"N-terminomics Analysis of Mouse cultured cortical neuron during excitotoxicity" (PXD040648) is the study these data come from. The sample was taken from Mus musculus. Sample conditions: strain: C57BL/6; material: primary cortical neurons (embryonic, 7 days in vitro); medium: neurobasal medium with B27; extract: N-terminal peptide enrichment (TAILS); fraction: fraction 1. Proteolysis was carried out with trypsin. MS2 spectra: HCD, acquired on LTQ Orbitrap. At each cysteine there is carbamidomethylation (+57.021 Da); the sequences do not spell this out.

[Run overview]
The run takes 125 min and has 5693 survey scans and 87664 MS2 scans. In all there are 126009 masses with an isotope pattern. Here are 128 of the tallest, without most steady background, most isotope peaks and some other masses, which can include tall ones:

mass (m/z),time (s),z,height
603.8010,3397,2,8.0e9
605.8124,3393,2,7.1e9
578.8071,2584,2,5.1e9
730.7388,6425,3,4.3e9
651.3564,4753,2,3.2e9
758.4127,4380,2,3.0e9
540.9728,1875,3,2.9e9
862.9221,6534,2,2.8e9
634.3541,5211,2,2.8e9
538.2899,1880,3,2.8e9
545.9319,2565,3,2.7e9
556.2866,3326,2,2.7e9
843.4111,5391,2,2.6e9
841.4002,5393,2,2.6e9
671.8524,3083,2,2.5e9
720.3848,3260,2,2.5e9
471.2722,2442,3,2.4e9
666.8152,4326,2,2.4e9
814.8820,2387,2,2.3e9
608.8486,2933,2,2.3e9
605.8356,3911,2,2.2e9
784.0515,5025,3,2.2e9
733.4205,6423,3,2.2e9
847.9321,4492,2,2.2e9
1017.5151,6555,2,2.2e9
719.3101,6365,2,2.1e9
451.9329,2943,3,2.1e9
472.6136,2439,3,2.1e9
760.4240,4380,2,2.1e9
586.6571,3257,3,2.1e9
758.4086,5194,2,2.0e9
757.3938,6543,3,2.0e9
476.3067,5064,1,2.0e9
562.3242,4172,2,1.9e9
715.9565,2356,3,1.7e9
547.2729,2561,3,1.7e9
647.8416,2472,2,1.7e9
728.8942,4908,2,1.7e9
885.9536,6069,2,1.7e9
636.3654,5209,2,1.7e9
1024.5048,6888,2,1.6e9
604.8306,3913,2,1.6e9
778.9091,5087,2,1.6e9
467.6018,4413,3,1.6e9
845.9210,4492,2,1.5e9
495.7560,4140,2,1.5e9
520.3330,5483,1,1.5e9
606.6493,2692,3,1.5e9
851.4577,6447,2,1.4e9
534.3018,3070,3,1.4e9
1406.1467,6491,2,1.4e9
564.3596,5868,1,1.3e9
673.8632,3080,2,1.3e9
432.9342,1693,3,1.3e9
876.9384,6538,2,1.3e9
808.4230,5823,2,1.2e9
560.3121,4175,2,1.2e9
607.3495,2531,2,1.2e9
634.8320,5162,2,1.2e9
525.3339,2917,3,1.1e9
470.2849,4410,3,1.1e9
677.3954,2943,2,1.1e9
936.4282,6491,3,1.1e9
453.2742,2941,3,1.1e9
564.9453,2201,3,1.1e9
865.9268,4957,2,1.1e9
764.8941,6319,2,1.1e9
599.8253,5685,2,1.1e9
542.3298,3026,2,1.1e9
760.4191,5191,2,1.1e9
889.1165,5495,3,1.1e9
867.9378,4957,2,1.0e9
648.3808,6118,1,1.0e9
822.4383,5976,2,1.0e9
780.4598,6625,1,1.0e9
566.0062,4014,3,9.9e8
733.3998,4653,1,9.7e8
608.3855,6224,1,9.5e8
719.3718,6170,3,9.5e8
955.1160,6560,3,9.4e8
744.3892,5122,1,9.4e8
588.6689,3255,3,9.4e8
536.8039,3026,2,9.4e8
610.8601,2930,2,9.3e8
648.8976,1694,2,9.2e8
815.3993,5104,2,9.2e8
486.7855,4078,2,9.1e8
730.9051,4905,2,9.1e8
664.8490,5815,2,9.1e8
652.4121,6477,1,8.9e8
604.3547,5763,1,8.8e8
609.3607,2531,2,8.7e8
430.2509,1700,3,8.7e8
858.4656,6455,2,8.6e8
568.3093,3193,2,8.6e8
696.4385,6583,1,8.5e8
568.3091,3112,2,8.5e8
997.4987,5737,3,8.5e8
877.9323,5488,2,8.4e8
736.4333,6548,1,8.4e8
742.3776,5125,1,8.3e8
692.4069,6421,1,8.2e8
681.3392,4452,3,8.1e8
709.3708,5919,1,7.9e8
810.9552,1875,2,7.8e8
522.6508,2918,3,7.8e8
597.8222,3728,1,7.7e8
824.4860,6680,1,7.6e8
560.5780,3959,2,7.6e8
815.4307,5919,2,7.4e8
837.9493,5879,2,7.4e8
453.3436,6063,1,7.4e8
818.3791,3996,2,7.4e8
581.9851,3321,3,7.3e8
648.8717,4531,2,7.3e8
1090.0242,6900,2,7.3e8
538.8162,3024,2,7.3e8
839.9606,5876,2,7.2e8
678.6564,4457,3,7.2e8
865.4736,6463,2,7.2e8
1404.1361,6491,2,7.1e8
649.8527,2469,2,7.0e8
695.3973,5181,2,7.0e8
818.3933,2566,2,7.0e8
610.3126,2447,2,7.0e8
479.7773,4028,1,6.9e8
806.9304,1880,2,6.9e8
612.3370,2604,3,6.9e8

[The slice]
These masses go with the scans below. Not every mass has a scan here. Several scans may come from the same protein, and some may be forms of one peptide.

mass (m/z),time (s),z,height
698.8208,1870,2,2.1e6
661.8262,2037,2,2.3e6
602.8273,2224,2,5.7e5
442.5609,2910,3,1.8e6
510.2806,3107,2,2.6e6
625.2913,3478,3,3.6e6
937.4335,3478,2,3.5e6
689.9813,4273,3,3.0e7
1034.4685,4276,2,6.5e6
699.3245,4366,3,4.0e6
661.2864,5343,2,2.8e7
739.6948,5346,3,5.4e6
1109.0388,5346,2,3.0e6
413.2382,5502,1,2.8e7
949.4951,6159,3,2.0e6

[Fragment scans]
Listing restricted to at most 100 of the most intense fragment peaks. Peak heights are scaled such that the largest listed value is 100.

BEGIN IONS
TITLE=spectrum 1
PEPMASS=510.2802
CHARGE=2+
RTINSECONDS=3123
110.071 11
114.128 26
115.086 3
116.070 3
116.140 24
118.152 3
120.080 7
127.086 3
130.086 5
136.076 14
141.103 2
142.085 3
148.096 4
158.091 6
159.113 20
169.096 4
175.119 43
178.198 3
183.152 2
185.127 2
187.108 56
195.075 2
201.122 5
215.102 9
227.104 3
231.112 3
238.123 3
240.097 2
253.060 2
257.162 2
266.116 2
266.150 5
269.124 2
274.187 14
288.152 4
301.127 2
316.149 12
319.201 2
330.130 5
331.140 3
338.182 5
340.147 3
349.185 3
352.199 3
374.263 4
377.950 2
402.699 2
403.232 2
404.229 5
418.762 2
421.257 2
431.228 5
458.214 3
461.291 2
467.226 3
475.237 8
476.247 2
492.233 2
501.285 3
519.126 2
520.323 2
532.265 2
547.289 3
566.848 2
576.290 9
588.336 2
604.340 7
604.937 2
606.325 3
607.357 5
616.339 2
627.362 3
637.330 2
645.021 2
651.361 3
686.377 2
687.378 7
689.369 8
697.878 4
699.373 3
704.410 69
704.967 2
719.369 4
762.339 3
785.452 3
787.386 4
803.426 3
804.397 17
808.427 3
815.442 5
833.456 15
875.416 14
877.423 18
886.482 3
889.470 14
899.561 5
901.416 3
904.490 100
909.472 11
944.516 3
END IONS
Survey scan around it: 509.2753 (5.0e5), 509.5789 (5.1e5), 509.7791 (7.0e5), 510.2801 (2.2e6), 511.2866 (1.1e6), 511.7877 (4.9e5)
Proposed peptide: (+28.03)-SAEPSVFVR - highly likely, 90%
Source protein: Glutamate receptor 2 (Gria2, P23819) (or a close relative)
Ions assigned: 175.119 = y_1 +R | 274.187 = y_2 +V | 421.257 = y_3 +F | 520.323 = y_4 +V | 607.357 = y_5 +S | 704.410 = y_6 +P | 833.456 = y_7 +E | 904.490 = y_8 +A | 116.070 = b_1 +(+28.03)-S | 187.108 = b_2 +A | 316.149 = b_3 +E | 158.091 = y_1-NH3 | 257.162 = y_2-NH3 | 404.229 = y_3-NH3 | 687.378 = y_6-NH3 | 815.442 = y_7-H2O | 886.482 = y_8-H2O | 169.096 = b_2-H2O | 159.113 = a_2 | 288.152 = a_3 | 227.104 = internal EP | 431.228 = internal PSVF | 120.080 = imm F

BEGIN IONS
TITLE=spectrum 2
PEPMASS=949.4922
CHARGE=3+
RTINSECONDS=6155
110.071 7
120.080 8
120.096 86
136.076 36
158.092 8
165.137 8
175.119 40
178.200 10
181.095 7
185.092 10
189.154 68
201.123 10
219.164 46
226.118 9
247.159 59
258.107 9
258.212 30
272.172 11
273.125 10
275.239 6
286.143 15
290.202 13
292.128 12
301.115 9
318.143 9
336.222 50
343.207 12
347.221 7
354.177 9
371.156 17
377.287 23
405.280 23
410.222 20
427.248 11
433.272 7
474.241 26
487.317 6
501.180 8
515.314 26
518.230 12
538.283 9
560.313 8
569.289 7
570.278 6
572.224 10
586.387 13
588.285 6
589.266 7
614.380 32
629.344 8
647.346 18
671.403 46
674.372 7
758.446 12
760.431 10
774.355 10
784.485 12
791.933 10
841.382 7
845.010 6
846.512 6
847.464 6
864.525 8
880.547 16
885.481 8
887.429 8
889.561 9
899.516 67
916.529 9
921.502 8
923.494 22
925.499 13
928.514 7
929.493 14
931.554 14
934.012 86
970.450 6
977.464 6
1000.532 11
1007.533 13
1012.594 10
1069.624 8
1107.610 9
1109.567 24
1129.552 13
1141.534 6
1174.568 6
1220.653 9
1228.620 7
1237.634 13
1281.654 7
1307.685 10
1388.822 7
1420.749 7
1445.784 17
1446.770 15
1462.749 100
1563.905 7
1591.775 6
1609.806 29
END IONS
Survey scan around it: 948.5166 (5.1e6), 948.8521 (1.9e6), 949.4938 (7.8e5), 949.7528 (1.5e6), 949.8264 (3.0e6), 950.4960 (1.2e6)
Proposed peptide: (+32.06)-DVYQEPTDPK(+32.06)FPQQWYLSGVTQR - highly likely, 90%
Source protein: Furin (Furin, P23188)
Ions assigned: 175.119 = y_1 +R | 560.313 = y_5 | 647.346 = y_6 +S | 760.431 = y_7 +L | 923.494 = y_8 +Y | 1109.567 = y_9 +W | 1462.749 = y_12 +PQQ | 885.481 = y_14++ +K(+32.06)F | 934.012 = y_15++ +P | 247.159 = b_2 +(+32.06)-DV | 410.222 = b_3 +Y | 538.283 = b_4 +Q | 158.092 = y_1-NH3 | 629.344 = y_6-H2O | 925.499 = y_15-NH3++ | 120.096 = a_1 | 219.164 = a_2 | 354.177 = internal PQQ | 405.280 = internal PK(+32.06)F | 758.446 = internal PK(+32.06)FPQQ | 120.080 = imm F | 136.076 = imm Y

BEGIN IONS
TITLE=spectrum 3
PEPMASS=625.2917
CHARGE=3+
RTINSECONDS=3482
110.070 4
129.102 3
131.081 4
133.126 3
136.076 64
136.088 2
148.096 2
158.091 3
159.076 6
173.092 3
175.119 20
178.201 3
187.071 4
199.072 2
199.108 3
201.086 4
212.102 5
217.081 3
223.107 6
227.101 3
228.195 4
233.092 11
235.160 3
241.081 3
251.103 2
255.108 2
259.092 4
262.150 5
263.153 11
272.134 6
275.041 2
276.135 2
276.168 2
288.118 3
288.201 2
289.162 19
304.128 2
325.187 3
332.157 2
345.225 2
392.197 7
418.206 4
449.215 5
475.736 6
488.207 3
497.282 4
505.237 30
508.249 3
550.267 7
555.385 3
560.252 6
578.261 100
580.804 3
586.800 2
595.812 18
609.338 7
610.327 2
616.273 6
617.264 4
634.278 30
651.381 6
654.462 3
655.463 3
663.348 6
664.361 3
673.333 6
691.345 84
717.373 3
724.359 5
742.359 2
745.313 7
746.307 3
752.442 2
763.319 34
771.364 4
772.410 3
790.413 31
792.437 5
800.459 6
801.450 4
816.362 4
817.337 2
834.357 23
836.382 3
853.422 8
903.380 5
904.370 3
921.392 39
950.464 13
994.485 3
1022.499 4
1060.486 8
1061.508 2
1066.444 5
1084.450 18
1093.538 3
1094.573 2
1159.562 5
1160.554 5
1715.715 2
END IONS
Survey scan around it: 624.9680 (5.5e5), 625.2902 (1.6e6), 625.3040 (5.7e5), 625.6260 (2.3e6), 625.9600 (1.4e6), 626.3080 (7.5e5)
Proposed peptide: (+32.06)-TEEGEIVYSAEESENR - highly likely, 90%
Source protein: Heterogeneous nuclear ribonucleoprotein L-like (Hnrnpll, Q921F4)
Ions assigned: 175.119 = y_1 +R | 289.162 = y_2 +N | 418.206 = y_3 +E | 505.237 = y_4 +S | 634.278 = y_5 +E | 763.319 = y_6 +E | 834.357 = y_7 +A | 921.392 = y_8 +S | 1084.450 = y_9 +Y | 263.153 = b_2 +(+32.06)-TE | 392.197 = b_3 +E | 449.215 = b_4 +G | 578.261 = b_5 +E | 691.345 = b_6 +I | 790.413 = b_7 +V | 158.091 = y_1-NH3 | 272.134 = y_2-NH3 | 488.207 = y_4-NH3 | 616.273 = y_5-H2O | 745.313 = y_6-H2O | 817.337 = y_7-NH3 | 903.380 = y_8-H2O | 904.370 = y_8-NH3 | 1066.444 = y_9-H2O | 560.252 = b_5-H2O | 673.333 = b_6-H2O | 772.410 = b_7-H2O | 1022.499 = b_9-H2O | 1093.538 = b_10-H2O | 235.160 = a_2 | 550.267 = a_5 | 663.348 = a_6 | 131.081 = internal SA-CO | 159.076 = internal SA | 173.092 = internal AE-CO | 187.071 = internal EG | 199.072 = internal ES-H2O | 201.086 = internal AE | 217.081 = internal ES | 223.107 = internal YS-CO | 233.092 = internal YS-H2O | 241.081 = internal EE-H2O | 251.103 = internal YS | 259.092 = internal EE | 288.118 = internal SAE | 136.076 = imm Y

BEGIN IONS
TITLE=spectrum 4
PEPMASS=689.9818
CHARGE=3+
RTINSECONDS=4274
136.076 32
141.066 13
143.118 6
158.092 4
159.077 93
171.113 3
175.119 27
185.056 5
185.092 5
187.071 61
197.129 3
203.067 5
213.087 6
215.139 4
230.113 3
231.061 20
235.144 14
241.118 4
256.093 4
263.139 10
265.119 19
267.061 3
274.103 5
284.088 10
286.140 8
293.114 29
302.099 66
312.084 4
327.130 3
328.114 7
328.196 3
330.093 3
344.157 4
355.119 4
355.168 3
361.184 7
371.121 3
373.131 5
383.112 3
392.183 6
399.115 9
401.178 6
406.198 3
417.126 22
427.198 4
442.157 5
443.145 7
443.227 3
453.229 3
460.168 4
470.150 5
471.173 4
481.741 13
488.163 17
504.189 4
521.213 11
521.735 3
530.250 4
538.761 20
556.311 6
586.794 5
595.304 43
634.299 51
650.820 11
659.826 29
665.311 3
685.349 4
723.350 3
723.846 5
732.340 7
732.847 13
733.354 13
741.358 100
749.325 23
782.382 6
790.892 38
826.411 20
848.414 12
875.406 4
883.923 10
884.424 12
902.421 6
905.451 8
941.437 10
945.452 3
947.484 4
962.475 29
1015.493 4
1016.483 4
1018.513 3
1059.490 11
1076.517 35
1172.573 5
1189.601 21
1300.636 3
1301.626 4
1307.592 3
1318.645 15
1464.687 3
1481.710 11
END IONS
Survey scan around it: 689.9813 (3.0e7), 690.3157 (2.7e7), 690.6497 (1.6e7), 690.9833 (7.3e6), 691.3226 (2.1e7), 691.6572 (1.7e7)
Proposed peptide: DADDAVYELNGK(+28.03)DLCGER - highly likely, 90%
Source protein: Serine/arginine-rich splicing factor 4 (Srsf4, Q8VE97)
Ions assigned: 175.119 = y_1 +R | 361.184 = y_3 +GE | 521.213 = y_4 +C | 634.299 = y_5 +L | 749.325 = y_6 +D | 905.451 = y_7 +K(+28.03) | 453.229 = y_7++ | 962.475 = y_8 +G | 481.741 = y_8++ | 1076.517 = y_9 +N | 538.761 = y_9++ | 1189.601 = y_10 +L | 595.304 = y_10++ | 1318.645 = y_11 +E | 659.826 = y_11++ | 1481.710 = y_12 +Y | 741.358 = y_12++ | 790.892 = y_13++ +V | 826.411 = y_14++ +A | 883.923 = y_15++ +D | 941.437 = y_16++ +D | 187.071 = b_2 +DA | 302.099 = b_3 +D | 417.126 = b_4 +D | 488.163 = b_5 +A | 158.092 = y_1-NH3 | 344.157 = y_3-NH3 | 504.189 = y_4-NH3 | 945.452 = y_8-NH3 | 1059.490 = y_9-NH3 | 530.250 = y_9-NH3++ | 1172.573 = y_10-NH3 | 586.794 = y_10-NH3++ | 1300.636 = y_11-H2O | 650.820 = y_11-H2O++ | 1464.687 = y_12-NH3 | 732.847 = y_12-NH3++ | 782.382 = y_13-NH3++ | 875.406 = y_15-NH3++ | 284.088 = b_3-H2O | 399.115 = b_4-H2O | 470.150 = b_5-H2O | 159.077 = a_2 | 274.103 = a_3 | 460.168 = a_5 | 143.118 = internal AV-CO | 171.113 = internal AV | 203.067 = internal DD-CO | 231.061 = internal DD | 235.144 = internal VY-CO | 263.139 = internal VY | 265.119 = internal YE-CO | 286.140 = internal DAV | 293.114 = internal YE | 328.196 = internal NGK(+28.03) | 392.183 = internal VYE | 406.198 = internal YEL | 443.227 = internal NGK(+28.03)D | 136.076 = imm Y | 733.354 = y_12-NH3++ iso1 | 884.424 = y_15++ iso1

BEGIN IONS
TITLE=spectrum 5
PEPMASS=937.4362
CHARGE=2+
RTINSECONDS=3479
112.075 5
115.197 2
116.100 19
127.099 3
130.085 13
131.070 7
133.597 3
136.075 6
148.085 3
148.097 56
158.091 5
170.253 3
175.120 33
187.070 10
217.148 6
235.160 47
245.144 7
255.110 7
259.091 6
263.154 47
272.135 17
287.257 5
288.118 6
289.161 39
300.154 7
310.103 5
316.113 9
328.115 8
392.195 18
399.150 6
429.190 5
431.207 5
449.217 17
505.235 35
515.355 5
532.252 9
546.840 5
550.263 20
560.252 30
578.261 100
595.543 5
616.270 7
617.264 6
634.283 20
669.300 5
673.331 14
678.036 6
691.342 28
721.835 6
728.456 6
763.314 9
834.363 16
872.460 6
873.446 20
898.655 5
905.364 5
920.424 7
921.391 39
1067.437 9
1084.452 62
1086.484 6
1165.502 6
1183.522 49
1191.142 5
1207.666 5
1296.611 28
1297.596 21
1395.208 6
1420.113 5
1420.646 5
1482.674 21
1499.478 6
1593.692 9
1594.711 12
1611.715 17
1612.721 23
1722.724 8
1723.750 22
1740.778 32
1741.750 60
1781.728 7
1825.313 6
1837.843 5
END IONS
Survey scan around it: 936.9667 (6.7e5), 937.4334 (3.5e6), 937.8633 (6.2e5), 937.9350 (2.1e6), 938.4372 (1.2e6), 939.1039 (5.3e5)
Same neutral mass as scan 3, at another charge and at about the same time. Recurring here: that scan's y_1, y_2, y_4, y_5, y_6, y_7, y_8 and y_9.
Proposed peptide: (+32.06)-TEEGEIVYSAEESENR - highly likely, 90%
Source protein: Heterogeneous nuclear ribonucleoprotein L-like (Hnrnpll, Q921F4)
Ions assigned: 175.120 = y_1 +R | 289.161 = y_2 +N | 505.235 = y_4 +SE | 634.283 = y_5 +E | 763.314 = y_6 +E | 834.363 = y_7 +A | 921.391 = y_8 +S | 1084.452 = y_9 +Y | 1183.522 = y_10 +V | 1296.611 = y_11 +I | 1482.674 = y_13 +GE | 1611.715 = y_14 +E | 1740.778 = y_15 +E | 263.154 = b_2 +(+32.06)-TE | 392.195 = b_3 +E | 449.217 = b_4 +G | 578.261 = b_5 +E | 691.342 = b_6 +I | 158.091 = y_1-NH3 | 272.135 = y_2-NH3 | 616.270 = y_5-H2O | 617.264 = y_5-NH3 | 1067.437 = y_9-NH3 | 1165.502 = y_10-H2O | 1593.692 = y_14-H2O | 1594.711 = y_14-NH3 | 1722.724 = y_15-H2O | 1723.750 = y_15-NH3 | 245.144 = b_2-H2O | 431.207 = b_4-H2O | 560.252 = b_5-H2O | 673.331 = b_6-H2O | 235.160 = a_2 | 550.263 = a_5 | 187.070 = internal EG | 259.091 = internal EE | 288.118 = internal SAE | 300.154 = internal GEI | 316.113 = internal EEG | 136.075 = imm Y | 1612.721 = y_14 iso1

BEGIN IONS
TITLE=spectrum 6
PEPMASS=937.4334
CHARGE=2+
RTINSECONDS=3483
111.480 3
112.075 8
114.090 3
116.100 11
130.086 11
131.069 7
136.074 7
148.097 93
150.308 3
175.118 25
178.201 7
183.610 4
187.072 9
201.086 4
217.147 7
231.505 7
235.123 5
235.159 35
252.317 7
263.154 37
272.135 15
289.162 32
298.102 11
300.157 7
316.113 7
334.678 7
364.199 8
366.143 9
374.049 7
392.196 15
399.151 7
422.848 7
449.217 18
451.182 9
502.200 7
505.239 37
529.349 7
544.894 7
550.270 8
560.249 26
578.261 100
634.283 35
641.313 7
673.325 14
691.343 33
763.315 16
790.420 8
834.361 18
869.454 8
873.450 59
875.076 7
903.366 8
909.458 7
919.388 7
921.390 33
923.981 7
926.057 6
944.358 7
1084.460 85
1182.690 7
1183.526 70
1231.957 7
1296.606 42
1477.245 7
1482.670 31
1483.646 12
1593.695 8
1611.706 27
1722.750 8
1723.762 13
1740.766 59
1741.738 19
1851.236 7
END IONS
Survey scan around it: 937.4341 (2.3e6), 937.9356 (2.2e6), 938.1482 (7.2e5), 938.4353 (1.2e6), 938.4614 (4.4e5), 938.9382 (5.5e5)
The same neutral mass as scan 3, at another charge and at about the same time. The peaks in common include that scan's y_1, y_2, y_4, y_5, y_6, y_7, y_8 and y_9.
Proposed peptide: (+32.06)-TEEGEIVYSAEESENR - highly likely, 90%
Source protein: Heterogeneous nuclear ribonucleoprotein L-like (Hnrnpll, Q921F4)
Ions assigned: 175.118 = y_1 +R | 289.162 = y_2 +N | 505.239 = y_4 +SE | 634.283 = y_5 +E | 763.315 = y_6 +E | 834.361 = y_7 +A | 921.390 = y_8 +S | 1084.460 = y_9 +Y | 1183.526 = y_10 +V | 1296.606 = y_11 +I | 1482.670 = y_13 +GE | 1611.706 = y_14 +E | 1740.766 = y_15 +E | 263.154 = b_2 +(+32.06)-TE | 392.196 = b_3 +E | 449.217 = b_4 +G | 578.261 = b_5 +E | 691.343 = b_6 +I | 790.420 = b_7 +V | 272.135 = y_2-NH3 | 1593.695 = y_14-H2O | 1722.750 = y_15-H2O | 560.249 = b_5-H2O | 673.325 = b_6-H2O | 235.159 = a_2 | 364.199 = a_3 | 550.270 = a_5 | 187.072 = internal EG | 201.086 = internal AE | 298.102 = internal EEG-H2O | 300.157 = internal GEI | 316.113 = internal EEG | 451.182 = internal YSAE | 136.074 = imm Y | 1723.762 = y_15-H2O iso1

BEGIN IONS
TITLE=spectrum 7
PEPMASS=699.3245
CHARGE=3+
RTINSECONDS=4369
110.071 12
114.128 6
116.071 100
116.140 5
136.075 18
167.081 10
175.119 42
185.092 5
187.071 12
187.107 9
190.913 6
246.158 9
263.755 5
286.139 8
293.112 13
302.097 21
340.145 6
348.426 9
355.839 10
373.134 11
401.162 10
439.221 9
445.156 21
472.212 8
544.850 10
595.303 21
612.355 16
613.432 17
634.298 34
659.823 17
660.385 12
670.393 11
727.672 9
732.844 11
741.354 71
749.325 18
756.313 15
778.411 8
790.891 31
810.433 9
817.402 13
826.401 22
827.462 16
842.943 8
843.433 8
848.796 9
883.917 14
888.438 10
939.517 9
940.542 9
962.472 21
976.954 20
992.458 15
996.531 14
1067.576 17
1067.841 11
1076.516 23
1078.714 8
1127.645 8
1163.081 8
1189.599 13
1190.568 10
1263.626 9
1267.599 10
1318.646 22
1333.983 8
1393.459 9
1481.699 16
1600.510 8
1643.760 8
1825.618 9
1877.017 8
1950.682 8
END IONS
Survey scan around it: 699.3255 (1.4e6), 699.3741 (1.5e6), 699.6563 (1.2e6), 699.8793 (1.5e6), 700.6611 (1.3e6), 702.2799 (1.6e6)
Against scan 4, the neutral mass is about 28.03 Da heavier. The peaks in common include that scan's y_10++, y_11, y_11++, y_12, y_12++, y_13++, y_14++ and y_15++. Shifted by that mass: scan 4's b_4 to 445.156.
Proposed peptide: (+28.03)-DADDAVYELNGK(+28.03)DLCGER - highly likely, 90%
Source protein: Serine/arginine-rich splicing factor 4 (Srsf4, Q8VE97)
Ions assigned: 175.119 = y_1 +R | 634.298 = y_5 | 749.325 = y_6 +D | 962.472 = y_8 +GK(+28.03) | 1076.516 = y_9 +N | 1189.599 = y_10 +L | 595.303 = y_10++ | 1318.646 = y_11 +E | 659.823 = y_11++ | 1481.699 = y_12 +Y | 741.354 = y_12++ | 790.891 = y_13++ +V | 826.401 = y_14++ +A | 883.917 = y_15++ +D | 976.954 = y_17++ +AD | 445.156 = b_4 | 732.844 = y_12-NH3++ | 817.402 = y_14-H2O++ | 116.071 = a_1 | 187.107 = a_2 | 187.071 = internal AD | 286.139 = internal DAV | 293.112 = internal YE | 302.097 = internal ADD | 373.134 = internal ADDA | 136.075 = imm Y

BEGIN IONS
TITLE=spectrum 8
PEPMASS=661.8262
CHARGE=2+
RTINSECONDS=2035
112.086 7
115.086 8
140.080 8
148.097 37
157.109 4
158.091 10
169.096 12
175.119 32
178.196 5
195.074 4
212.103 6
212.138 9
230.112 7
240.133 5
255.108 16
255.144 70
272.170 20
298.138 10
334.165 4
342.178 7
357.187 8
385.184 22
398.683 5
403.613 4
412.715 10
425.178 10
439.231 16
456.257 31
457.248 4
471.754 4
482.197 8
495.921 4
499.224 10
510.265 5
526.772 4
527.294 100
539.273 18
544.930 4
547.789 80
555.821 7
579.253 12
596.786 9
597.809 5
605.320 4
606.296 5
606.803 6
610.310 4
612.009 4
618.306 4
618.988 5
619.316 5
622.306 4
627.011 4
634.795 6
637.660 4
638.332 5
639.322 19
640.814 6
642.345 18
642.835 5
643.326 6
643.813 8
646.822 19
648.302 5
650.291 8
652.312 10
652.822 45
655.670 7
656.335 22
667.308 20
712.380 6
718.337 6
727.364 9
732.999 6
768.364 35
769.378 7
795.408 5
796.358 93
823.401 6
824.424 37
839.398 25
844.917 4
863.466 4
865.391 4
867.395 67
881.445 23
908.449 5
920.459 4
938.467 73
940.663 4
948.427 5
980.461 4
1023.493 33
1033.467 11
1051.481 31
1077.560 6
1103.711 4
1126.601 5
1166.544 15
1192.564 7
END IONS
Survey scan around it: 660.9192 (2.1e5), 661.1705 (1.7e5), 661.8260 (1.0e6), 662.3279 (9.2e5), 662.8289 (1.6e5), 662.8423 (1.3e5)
Proposed peptide: (+42.01)-ADRGGPAEAPSPR - almost certain, 99%
Source protein: Transmembrane protein 245 (Tmem245, B1AZA5)
Ions assigned: 175.119 = y_1 +R | 272.170 = y_2 +P | 456.257 = y_4 +PS | 527.294 = y_5 +A | 656.335 = y_6 +E | 727.364 = y_7 +A | 824.424 = y_8 +P | 412.715 = y_8++ | 881.445 = y_9 +G | 938.467 = y_10 +G | 547.789 = y_11++ +R | 385.184 = b_3 +(+42.01)-ADR | 499.224 = b_5 +GG | 667.308 = b_7 +PA | 334.165 = b_7++ | 796.358 = b_8 +E | 398.683 = b_8++ | 867.395 = b_9 +A | 1051.481 = b_11 +PS | 157.109 = y_1-H2O | 158.091 = y_1-NH3 | 255.144 = y_2-NH3 | 342.178 = y_3-NH3 | 439.231 = y_4-NH3 | 510.265 = y_5-NH3 | 638.332 = y_6-H2O | 920.459 = y_10-H2O | 539.273 = y_11-NH3++ | 1192.564 = y_12-NH3 | 596.786 = y_12-NH3++ | 425.178 = b_4-NH3 | 482.197 = b_5-NH3 | 579.253 = b_6-NH3 | 650.291 = b_7-NH3 | 1033.467 = b_11-H2O | 357.187 = a_3 | 639.322 = a_7 | 768.364 = a_8 | 839.398 = a_9 | 652.822 = precursor-H2O++ | 169.096 = internal PA | 212.103 = internal GGP | 298.138 = internal PAE | 112.086 = imm R-NH3

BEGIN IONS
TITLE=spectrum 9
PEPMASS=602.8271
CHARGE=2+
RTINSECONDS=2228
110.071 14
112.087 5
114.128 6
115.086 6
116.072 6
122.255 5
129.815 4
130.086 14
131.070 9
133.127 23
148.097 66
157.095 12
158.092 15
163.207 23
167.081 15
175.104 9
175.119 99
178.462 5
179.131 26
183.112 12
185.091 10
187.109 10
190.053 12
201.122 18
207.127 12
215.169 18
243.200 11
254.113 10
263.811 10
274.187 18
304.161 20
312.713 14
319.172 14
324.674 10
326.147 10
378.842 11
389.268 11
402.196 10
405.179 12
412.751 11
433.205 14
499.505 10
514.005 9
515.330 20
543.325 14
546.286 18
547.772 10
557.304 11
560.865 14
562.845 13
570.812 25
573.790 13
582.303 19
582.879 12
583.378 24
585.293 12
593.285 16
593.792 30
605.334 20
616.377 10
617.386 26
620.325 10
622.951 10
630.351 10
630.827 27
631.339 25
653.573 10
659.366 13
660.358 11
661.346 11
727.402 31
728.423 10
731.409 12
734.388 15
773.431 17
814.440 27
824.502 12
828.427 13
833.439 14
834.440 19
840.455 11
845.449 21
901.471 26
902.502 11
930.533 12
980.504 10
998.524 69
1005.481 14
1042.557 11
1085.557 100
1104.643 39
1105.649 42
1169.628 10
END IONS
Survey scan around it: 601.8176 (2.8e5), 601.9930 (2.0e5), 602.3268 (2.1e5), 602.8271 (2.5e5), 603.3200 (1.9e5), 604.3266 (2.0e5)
Proposed peptide: (+32.06)-SSPSSPSPTLGR - highly likely, 90%
Source protein: Transmembrane protein 245 (Tmem245, B1AZA5)
Ions assigned: 175.119 = y_1 +R | 543.325 = y_5 | 630.351 = y_6 +S | 727.402 = y_7 +P | 814.440 = y_8 +S | 901.471 = y_9 +S | 998.524 = y_10 +P | 1085.557 = y_11 +S | 207.127 = b_2 +(+32.06)-SS | 158.092 = y_1-NH3 | 980.504 = y_10-H2O | 179.131 = a_2 | 112.087 = imm R-NH3

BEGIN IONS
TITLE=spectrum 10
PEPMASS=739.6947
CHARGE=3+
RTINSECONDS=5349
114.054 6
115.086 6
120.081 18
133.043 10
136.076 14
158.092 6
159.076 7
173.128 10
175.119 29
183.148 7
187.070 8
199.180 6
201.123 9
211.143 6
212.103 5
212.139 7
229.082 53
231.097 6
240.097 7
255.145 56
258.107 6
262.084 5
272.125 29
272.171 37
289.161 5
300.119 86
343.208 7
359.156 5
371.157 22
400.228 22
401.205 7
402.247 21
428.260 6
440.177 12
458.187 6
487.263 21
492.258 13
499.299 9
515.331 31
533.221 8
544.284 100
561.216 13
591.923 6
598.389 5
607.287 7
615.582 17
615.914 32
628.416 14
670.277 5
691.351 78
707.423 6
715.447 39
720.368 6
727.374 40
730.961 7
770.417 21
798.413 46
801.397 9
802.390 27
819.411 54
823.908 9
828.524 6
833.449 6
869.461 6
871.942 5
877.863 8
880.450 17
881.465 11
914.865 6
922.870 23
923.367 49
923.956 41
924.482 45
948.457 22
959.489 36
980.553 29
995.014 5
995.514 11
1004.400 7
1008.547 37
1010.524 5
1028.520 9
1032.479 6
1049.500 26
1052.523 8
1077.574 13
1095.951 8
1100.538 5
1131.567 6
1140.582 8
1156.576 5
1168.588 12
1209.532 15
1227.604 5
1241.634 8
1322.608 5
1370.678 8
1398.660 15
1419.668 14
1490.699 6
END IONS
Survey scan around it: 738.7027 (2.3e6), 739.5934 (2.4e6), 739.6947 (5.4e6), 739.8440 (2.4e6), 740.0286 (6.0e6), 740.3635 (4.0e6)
Proposed peptide: (+42.01)-ADAASLRAPLCTEQFGSGAPR - almost certain, 99%
Source protein: RUS family member 1 (Rusf1, Q91W34)
Ions assigned: 175.119 = y_1 +R | 272.171 = y_2 +P | 343.208 = y_3 +A | 400.228 = y_4 +G | 487.263 = y_5 +S | 544.284 = y_6 +G | 691.351 = y_7 +F | 819.411 = y_8 +Q | 948.457 = y_9 +E | 1049.500 = y_10 +T | 1209.532 = y_11 +C | 1322.608 = y_12 +L | 1419.668 = y_13 +P | 1490.699 = y_14 +A | 823.908 = y_15++ +R | 880.450 = y_16++ +L | 923.956 = y_17++ +S | 959.489 = y_18++ +A | 1052.523 = y_20++ +DA | 114.054 = b_1 +(+42.01)-A | 229.082 = b_2 +D | 300.119 = b_3 +A | 371.157 = b_4 +A | 458.187 = b_5 +S | 727.374 = b_7 +LR | 798.413 = b_8 +A | 1008.547 = b_10 +PL | 1168.588 = b_11 +C | 1398.660 = b_13 +TE | 158.092 = y_1-NH3 | 255.145 = y_2-NH3 | 801.397 = y_8-H2O | 802.390 = y_8-NH3 | 401.205 = y_8-H2O++ | 1032.479 = y_10-NH3 | 871.942 = y_16-NH3++ | 440.177 = b_5-H2O | 272.125 = a_3 | 770.417 = a_8 | 980.553 = a_10 | 1140.582 = a_11 | 1370.678 = a_13 | 159.076 = internal AS | 173.128 = internal SL-CO | 183.148 = internal PL-CO | 187.070 = internal DA | 201.123 = internal SL | 211.143 = internal PL | 231.097 = internal TE | 240.097 = internal EQ-H2O | 258.107 = internal EQ | 262.084 = internal CT | 359.156 = internal TEQ | 428.260 = internal ASLR | 120.081 = imm F | 133.043 = imm C(cam)

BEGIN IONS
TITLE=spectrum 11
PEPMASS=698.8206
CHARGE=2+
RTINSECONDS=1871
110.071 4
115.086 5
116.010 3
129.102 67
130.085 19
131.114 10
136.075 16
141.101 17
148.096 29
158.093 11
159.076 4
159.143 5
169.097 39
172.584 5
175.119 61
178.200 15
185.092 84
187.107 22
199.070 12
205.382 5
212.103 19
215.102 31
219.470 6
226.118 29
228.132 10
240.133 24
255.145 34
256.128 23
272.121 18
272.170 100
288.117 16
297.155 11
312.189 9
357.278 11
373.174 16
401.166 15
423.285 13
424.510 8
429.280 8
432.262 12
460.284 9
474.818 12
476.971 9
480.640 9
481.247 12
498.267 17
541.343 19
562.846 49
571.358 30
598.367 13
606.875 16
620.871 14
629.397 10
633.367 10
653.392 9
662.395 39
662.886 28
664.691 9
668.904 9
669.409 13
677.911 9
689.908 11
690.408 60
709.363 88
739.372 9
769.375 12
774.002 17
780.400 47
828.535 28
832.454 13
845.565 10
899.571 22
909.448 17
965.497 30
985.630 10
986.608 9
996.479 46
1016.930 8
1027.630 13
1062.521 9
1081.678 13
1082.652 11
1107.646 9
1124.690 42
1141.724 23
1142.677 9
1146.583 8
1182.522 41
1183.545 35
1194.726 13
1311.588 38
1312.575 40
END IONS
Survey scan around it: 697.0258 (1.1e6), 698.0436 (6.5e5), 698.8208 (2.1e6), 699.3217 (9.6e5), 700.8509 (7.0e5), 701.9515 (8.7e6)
Proposed peptide: AE(+14.02)GESEAPNPEPR - highly likely, 85%; else something unlisted - less likely, 15%
Source protein: Serine/arginine-rich splicing factor 4 (Srsf4, Q8VE97)
Ions assigned: 175.119 = y_1 +R | 272.170 = y_2 +P | 498.267 = y_4 +PE | 709.363 = y_6 +PN | 780.400 = y_7 +A | 909.448 = y_8 +E | 996.479 = y_9 +S | 1182.522 = y_11 +GE | 215.102 = b_2 +AE(+14.02) | 272.121 = b_3 +G | 401.166 = b_4 +E | 158.093 = y_1-NH3 | 255.145 = y_2-NH3 | 481.247 = y_4-NH3 | 187.107 = a_2 | 373.174 = a_4 | 288.117 = internal SEA

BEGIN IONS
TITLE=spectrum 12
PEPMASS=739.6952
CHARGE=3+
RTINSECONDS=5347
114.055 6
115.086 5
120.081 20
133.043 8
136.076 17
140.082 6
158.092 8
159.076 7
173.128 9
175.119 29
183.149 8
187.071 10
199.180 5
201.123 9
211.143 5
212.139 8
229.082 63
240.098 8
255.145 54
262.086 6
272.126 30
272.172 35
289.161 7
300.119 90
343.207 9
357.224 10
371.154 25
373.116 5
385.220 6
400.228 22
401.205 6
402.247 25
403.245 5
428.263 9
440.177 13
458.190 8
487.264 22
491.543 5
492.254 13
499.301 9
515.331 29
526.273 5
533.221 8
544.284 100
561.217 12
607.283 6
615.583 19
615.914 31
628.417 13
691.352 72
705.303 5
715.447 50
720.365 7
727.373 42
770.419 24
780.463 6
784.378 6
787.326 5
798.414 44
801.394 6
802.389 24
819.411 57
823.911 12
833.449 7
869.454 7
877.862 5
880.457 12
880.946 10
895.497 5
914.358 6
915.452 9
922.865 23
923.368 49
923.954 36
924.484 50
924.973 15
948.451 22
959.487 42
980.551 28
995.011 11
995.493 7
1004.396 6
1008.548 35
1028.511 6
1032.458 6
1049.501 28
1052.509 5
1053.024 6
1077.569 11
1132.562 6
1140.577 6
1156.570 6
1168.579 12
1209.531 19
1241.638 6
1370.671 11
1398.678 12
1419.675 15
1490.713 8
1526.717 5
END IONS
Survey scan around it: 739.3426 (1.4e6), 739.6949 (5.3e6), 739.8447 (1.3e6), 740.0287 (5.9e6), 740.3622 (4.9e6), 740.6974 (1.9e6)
The same precursor as scan 10 and at about the same time. The peaks in common include scan 10's y_11, y_13, y_14, y_15++, y_16++, y_17++, y_18++ and y_20++.
Proposed peptide: (+42.01)-ADAASLRAPLCTEQFGSGAPR - almost certain, 99%
Source protein: RUS family member 1 (Rusf1, Q91W34)
Ions assigned: 175.119 = y_1 +R | 272.172 = y_2 +P | 343.207 = y_3 +A | 400.228 = y_4 +G | 487.264 = y_5 +S | 544.284 = y_6 +G | 691.352 = y_7 +F | 819.411 = y_8 +Q | 948.451 = y_9 +E | 1049.501 = y_10 +T | 1209.531 = y_11 +C | 1419.675 = y_13 +PL | 1490.713 = y_14 +A | 823.911 = y_15++ +R | 880.457 = y_16++ +L | 923.954 = y_17++ +S | 959.487 = y_18++ +A | 995.011 = y_19++ +A | 1052.509 = y_20++ +D | 114.055 = b_1 +(+42.01)-A | 229.082 = b_2 +D | 300.119 = b_3 +A | 371.154 = b_4 +A | 458.190 = b_5 +S | 727.373 = b_7 +LR | 798.414 = b_8 +A | 1008.548 = b_10 +PL | 1168.579 = b_11 +C | 1398.678 = b_13 +TE | 1526.717 = b_14 +Q | 158.092 = y_1-NH3 | 255.145 = y_2-NH3 | 526.273 = y_6-H2O | 801.394 = y_8-H2O | 802.389 = y_8-NH3 | 401.205 = y_8-H2O++ | 1032.458 = y_10-NH3 | 915.452 = y_17-NH3++ | 440.177 = b_5-H2O | 272.126 = a_3 | 770.419 = a_8 | 980.551 = a_10 | 1140.577 = a_11 | 1370.671 = a_13 | 159.076 = internal AS | 173.128 = internal SL-CO | 183.149 = internal PL-CO | 187.071 = internal DA | 201.123 = internal SL | 211.143 = internal PL | 262.086 = internal CT | 357.224 = internal SLR | 428.263 = internal ASLR | 120.081 = imm F | 133.043 = imm C(cam)

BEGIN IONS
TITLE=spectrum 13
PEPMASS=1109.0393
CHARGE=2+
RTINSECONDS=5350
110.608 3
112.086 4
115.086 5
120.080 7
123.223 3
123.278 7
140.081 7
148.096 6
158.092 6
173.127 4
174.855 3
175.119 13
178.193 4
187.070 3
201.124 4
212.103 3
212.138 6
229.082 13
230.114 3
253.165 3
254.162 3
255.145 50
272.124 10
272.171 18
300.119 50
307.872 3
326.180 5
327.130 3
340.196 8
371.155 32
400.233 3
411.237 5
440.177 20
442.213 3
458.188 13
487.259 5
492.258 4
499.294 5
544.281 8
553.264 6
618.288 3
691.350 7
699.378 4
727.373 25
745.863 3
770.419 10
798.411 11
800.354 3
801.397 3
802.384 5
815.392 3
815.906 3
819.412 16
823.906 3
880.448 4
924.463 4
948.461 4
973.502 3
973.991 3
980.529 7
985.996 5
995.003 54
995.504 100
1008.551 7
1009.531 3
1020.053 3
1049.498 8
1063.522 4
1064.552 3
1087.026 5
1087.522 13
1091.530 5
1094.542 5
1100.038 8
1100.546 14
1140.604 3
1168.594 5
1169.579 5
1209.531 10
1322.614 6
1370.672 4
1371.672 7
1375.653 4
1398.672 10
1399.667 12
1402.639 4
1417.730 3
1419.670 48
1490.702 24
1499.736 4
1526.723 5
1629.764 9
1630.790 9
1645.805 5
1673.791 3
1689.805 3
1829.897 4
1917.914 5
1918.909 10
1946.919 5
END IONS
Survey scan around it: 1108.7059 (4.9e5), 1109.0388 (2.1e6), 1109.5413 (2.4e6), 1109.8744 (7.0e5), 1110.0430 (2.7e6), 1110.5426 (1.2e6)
Same neutral mass as scan 12, in a different charge state and at about the same time. Shared peaks include scan 12's y_9, y_10, y_11, y_13, y_14, y_15++, y_16++ and y_19++.
Proposed peptide: (+42.01)-ADAASLRAPLCTEQFGSGAPR - almost certain, 99%
Source protein: RUS family member 1 (Rusf1, Q91W34)
Ions assigned: 175.119 = y_1 +R | 272.171 = y_2 +P | 400.233 = y_4 +GA | 487.259 = y_5 +S | 544.281 = y_6 +G | 691.350 = y_7 +F | 819.412 = y_8 +Q | 948.461 = y_9 +E | 1049.498 = y_10 +T | 1209.531 = y_11 +C | 1322.614 = y_12 +L | 1419.670 = y_13 +P | 1490.702 = y_14 +A | 745.863 = y_14++ | 823.906 = y_15++ +R | 880.448 = y_16++ +L | 995.003 = y_19++ +AAS | 229.082 = b_2 +(+42.01)-AD | 300.119 = b_3 +A | 371.155 = b_4 +A | 458.188 = b_5 +S | 727.373 = b_7 +LR | 798.411 = b_8 +A | 1008.551 = b_10 +PL | 1398.672 = b_13 +CTE | 1526.723 = b_14 +Q | 1673.791 = b_15 +F | 158.092 = y_1-NH3 | 254.162 = y_2-H2O | 255.145 = y_2-NH3 | 326.180 = y_3-NH3 | 801.397 = y_8-H2O | 802.384 = y_8-NH3 | 1402.639 = y_13-NH3 | 1629.764 = y_15-NH3 | 815.392 = y_15-NH3++ | 1829.897 = y_17-NH3 | 985.996 = y_19-H2O++ | 440.177 = b_5-H2O | 553.264 = b_6-H2O | 272.124 = a_3 | 699.378 = a_7 | 770.419 = a_8 | 1370.672 = a_13 | 1645.805 = a_15 | 1100.038 = precursor-H2O++ | 173.127 = internal SL-CO | 187.070 = internal DA | 201.124 = internal SL | 212.103 = internal AAS-H2O | 230.114 = internal AAS | 442.213 = internal APLC | 112.086 = imm R-NH3 | 120.080 = imm F | 995.504 = y_19++ iso1 | 1100.546 = precursor-H2O++ iso1 | 1371.672 = a_13 iso1 | 1399.667 = b_13 iso1

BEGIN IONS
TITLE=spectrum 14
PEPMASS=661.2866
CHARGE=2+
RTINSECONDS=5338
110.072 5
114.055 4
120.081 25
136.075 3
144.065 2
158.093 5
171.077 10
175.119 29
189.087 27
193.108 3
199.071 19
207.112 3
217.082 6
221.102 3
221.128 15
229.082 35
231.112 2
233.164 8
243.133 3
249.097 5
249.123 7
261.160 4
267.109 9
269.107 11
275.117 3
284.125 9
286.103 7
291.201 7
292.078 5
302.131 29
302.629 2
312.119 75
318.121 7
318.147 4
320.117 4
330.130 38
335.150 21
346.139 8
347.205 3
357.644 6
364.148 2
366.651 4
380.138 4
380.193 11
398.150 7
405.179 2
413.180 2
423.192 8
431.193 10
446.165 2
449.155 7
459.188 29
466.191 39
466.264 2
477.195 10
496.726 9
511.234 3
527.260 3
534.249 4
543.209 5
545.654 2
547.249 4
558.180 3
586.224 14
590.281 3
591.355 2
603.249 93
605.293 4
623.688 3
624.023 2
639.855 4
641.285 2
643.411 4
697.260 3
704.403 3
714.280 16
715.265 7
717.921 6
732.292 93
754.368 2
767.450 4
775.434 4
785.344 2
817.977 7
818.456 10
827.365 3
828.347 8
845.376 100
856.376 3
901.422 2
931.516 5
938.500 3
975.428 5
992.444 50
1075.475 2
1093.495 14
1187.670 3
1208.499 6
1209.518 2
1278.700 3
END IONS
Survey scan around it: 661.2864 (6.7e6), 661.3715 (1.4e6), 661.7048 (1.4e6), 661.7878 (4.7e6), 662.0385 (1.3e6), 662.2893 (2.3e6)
Proposed peptide: (+28.03)-DEGSYHVDESR - more likely than not, 75%; else something unlisted - less likely, 25%
Source protein: Neurexin-1 (Nrxn1, Q9CS84), if the peptide is right
Ions assigned: 175.119 = y_1 +R | 605.293 = y_5 | 992.444 = y_8 +SYH | 496.726 = y_8++ | 144.065 = b_1 +(+28.03)-D | 330.130 = b_3 +EG | 466.191 = b_8++ | 158.093 = y_1-NH3 | 975.428 = y_8-NH3 | 312.119 = b_3-H2O | 302.131 = a_3 | 110.072 = imm H | 136.075 = imm Y

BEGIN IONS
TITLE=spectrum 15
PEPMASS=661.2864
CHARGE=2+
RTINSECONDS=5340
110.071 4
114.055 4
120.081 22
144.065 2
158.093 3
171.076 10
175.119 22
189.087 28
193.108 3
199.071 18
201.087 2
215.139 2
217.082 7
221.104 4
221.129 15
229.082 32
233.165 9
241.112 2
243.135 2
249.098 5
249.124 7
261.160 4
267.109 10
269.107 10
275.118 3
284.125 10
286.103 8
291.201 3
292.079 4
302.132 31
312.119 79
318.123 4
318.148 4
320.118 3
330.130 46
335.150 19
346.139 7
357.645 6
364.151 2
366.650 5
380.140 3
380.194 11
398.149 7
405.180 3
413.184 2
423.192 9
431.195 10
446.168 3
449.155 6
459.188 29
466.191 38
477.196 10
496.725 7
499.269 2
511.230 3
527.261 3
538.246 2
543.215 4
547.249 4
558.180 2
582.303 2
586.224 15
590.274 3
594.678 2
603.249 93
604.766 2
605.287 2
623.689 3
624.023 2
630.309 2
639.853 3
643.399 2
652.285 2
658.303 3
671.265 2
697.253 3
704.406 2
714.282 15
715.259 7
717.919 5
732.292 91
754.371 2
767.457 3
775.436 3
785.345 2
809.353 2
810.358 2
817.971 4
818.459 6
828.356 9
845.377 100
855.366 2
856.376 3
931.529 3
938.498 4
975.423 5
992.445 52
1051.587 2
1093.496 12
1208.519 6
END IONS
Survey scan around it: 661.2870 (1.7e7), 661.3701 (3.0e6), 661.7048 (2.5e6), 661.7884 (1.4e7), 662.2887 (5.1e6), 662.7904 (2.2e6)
Proposed peptide: (+28.03)-DEGSYHVDESR - more likely than not, 70%; else (+28.03)-DGESYHVDESR - less likely, 5%; else something unlisted - less likely, 25%
Source protein: Neurexin-1 (Nrxn1, Q9CS84), if the peptide is right
Ions assigned (first sequence): 175.119 = y_1 +R | 605.287 = y_5 | 992.445 = y_8 +SYH | 496.725 = y_8++ | 144.065 = b_1 +(+28.03)-D | 330.130 = b_3 +EG | 466.191 = b_8++ | 158.093 = y_1-NH3 | 975.423 = y_8-NH3 | 312.119 = b_3-H2O | 302.132 = a_3 | 652.285 = precursor-H2O++ | 110.071 = imm H

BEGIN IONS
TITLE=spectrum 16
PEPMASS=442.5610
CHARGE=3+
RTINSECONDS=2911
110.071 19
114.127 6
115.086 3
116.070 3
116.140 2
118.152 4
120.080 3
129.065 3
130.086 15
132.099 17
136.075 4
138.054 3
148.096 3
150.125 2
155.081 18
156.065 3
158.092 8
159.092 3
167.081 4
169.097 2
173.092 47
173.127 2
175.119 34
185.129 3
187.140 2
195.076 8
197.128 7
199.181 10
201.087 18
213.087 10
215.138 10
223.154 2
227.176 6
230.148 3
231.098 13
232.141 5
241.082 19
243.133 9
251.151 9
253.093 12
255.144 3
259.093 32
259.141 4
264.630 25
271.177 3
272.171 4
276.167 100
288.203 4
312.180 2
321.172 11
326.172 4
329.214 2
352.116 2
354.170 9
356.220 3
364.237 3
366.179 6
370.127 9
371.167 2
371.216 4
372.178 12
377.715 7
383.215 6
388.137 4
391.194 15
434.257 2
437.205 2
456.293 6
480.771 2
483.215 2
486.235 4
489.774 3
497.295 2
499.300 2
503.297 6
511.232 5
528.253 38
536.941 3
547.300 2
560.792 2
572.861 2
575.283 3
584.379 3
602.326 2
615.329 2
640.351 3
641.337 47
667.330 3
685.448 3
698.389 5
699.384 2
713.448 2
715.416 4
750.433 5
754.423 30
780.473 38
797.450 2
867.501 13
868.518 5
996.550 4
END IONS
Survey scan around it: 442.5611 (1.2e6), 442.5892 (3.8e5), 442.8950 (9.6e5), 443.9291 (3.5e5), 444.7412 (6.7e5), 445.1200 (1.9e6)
Proposed peptide: AEEELLLHDTR - almost certain, 99%
Source protein: Protein phosphatase 1 regulatory subunit 12C (Ppp1r12c, Q3UMT1)
Ions assigned: 175.119 = y_1 +R | 276.167 = y_2 +T | 391.194 = y_3 +D | 528.253 = y_4 +H | 264.630 = y_4++ | 641.337 = y_5 +L | 321.172 = y_5++ | 754.423 = y_6 +L | 377.715 = y_6++ | 867.501 = y_7 +L | 434.257 = y_7++ | 996.550 = y_8 +E | 201.087 = b_2 +AE | 158.092 = y_1-NH3 | 259.141 = y_2-NH3 | 489.774 = y_8-H2O++ | 667.330 = b_6-H2O | 173.092 = a_2 | 199.181 = internal LL-CO | 215.138 = internal EL-CO | 223.154 = internal LH-CO | 227.176 = internal LL | 231.098 = internal EE-CO | 241.082 = internal EE-H2O | 243.133 = internal EL | 251.151 = internal LH | 253.093 = internal HD | 259.093 = internal EE | 356.220 = internal ELL | 364.237 = internal LLH | 366.179 = internal LHD | 370.127 = internal EEE-H2O | 372.178 = internal EEL | 388.137 = internal EEE | 110.071 = imm H

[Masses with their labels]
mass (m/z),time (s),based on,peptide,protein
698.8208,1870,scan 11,AE(+14.02)GESEAPNPEPR,Srsf4
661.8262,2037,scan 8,(+42.01)-ADRGGPAEAPSPR,Tmem245
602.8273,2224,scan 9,(+32.06)-SSPSSPSPTLGR,Tmem245
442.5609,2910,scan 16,AEEELLLHDTR,Ppp1r12c
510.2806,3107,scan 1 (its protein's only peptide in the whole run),(+28.03)-SAEPSVFVR,Gria2 (or a close relative) (rests on one peptide)
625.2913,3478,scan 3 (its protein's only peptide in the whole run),(+32.06)-TEEGEIVYSAEESENR,Hnrnpll (rests on one peptide)
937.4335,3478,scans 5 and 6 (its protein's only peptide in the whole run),(+32.06)-TEEGEIVYSAEESENR,Hnrnpll (rests on one peptide)
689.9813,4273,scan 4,DADDAVYELNGK(+28.03)DLCGER,Srsf4
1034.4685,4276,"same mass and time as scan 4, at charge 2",DADDAVYELNGK(+28.03)DLCGER,Srsf4
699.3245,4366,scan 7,(+28.03)-DADDAVYELNGK(+28.03)DLCGER,Srsf4
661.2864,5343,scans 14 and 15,(+28.03)-DEGSYHVDESR (uncertain),"Nrxn1, if the peptide is right"
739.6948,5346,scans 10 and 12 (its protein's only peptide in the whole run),(+42.01)-ADAASLRAPLCTEQFGSGAPR,Rusf1 (rests on one peptide)
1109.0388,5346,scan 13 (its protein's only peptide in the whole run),(+42.01)-ADAASLRAPLCTEQFGSGAPR,Rusf1 (rests on one peptide)
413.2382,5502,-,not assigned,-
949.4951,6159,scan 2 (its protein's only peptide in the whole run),(+32.06)-DVYQEPTDPK(+32.06)FPQQWYLSGVTQR,Furin (rests on one peptide)

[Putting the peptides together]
- Scans 4, 7 and 11: 2 peptides of Serine/arginine-rich splicing factor 4 (Srsf4, Q8VE97). These scans cover residues 47-64 and 424-436 of its 489 residues.
- Scans 8 and 9: 2 peptides of Transmembrane protein 245 (Tmem245, B1AZA5). These scans cover residues 2-14 and 323-334 of its 876 residues.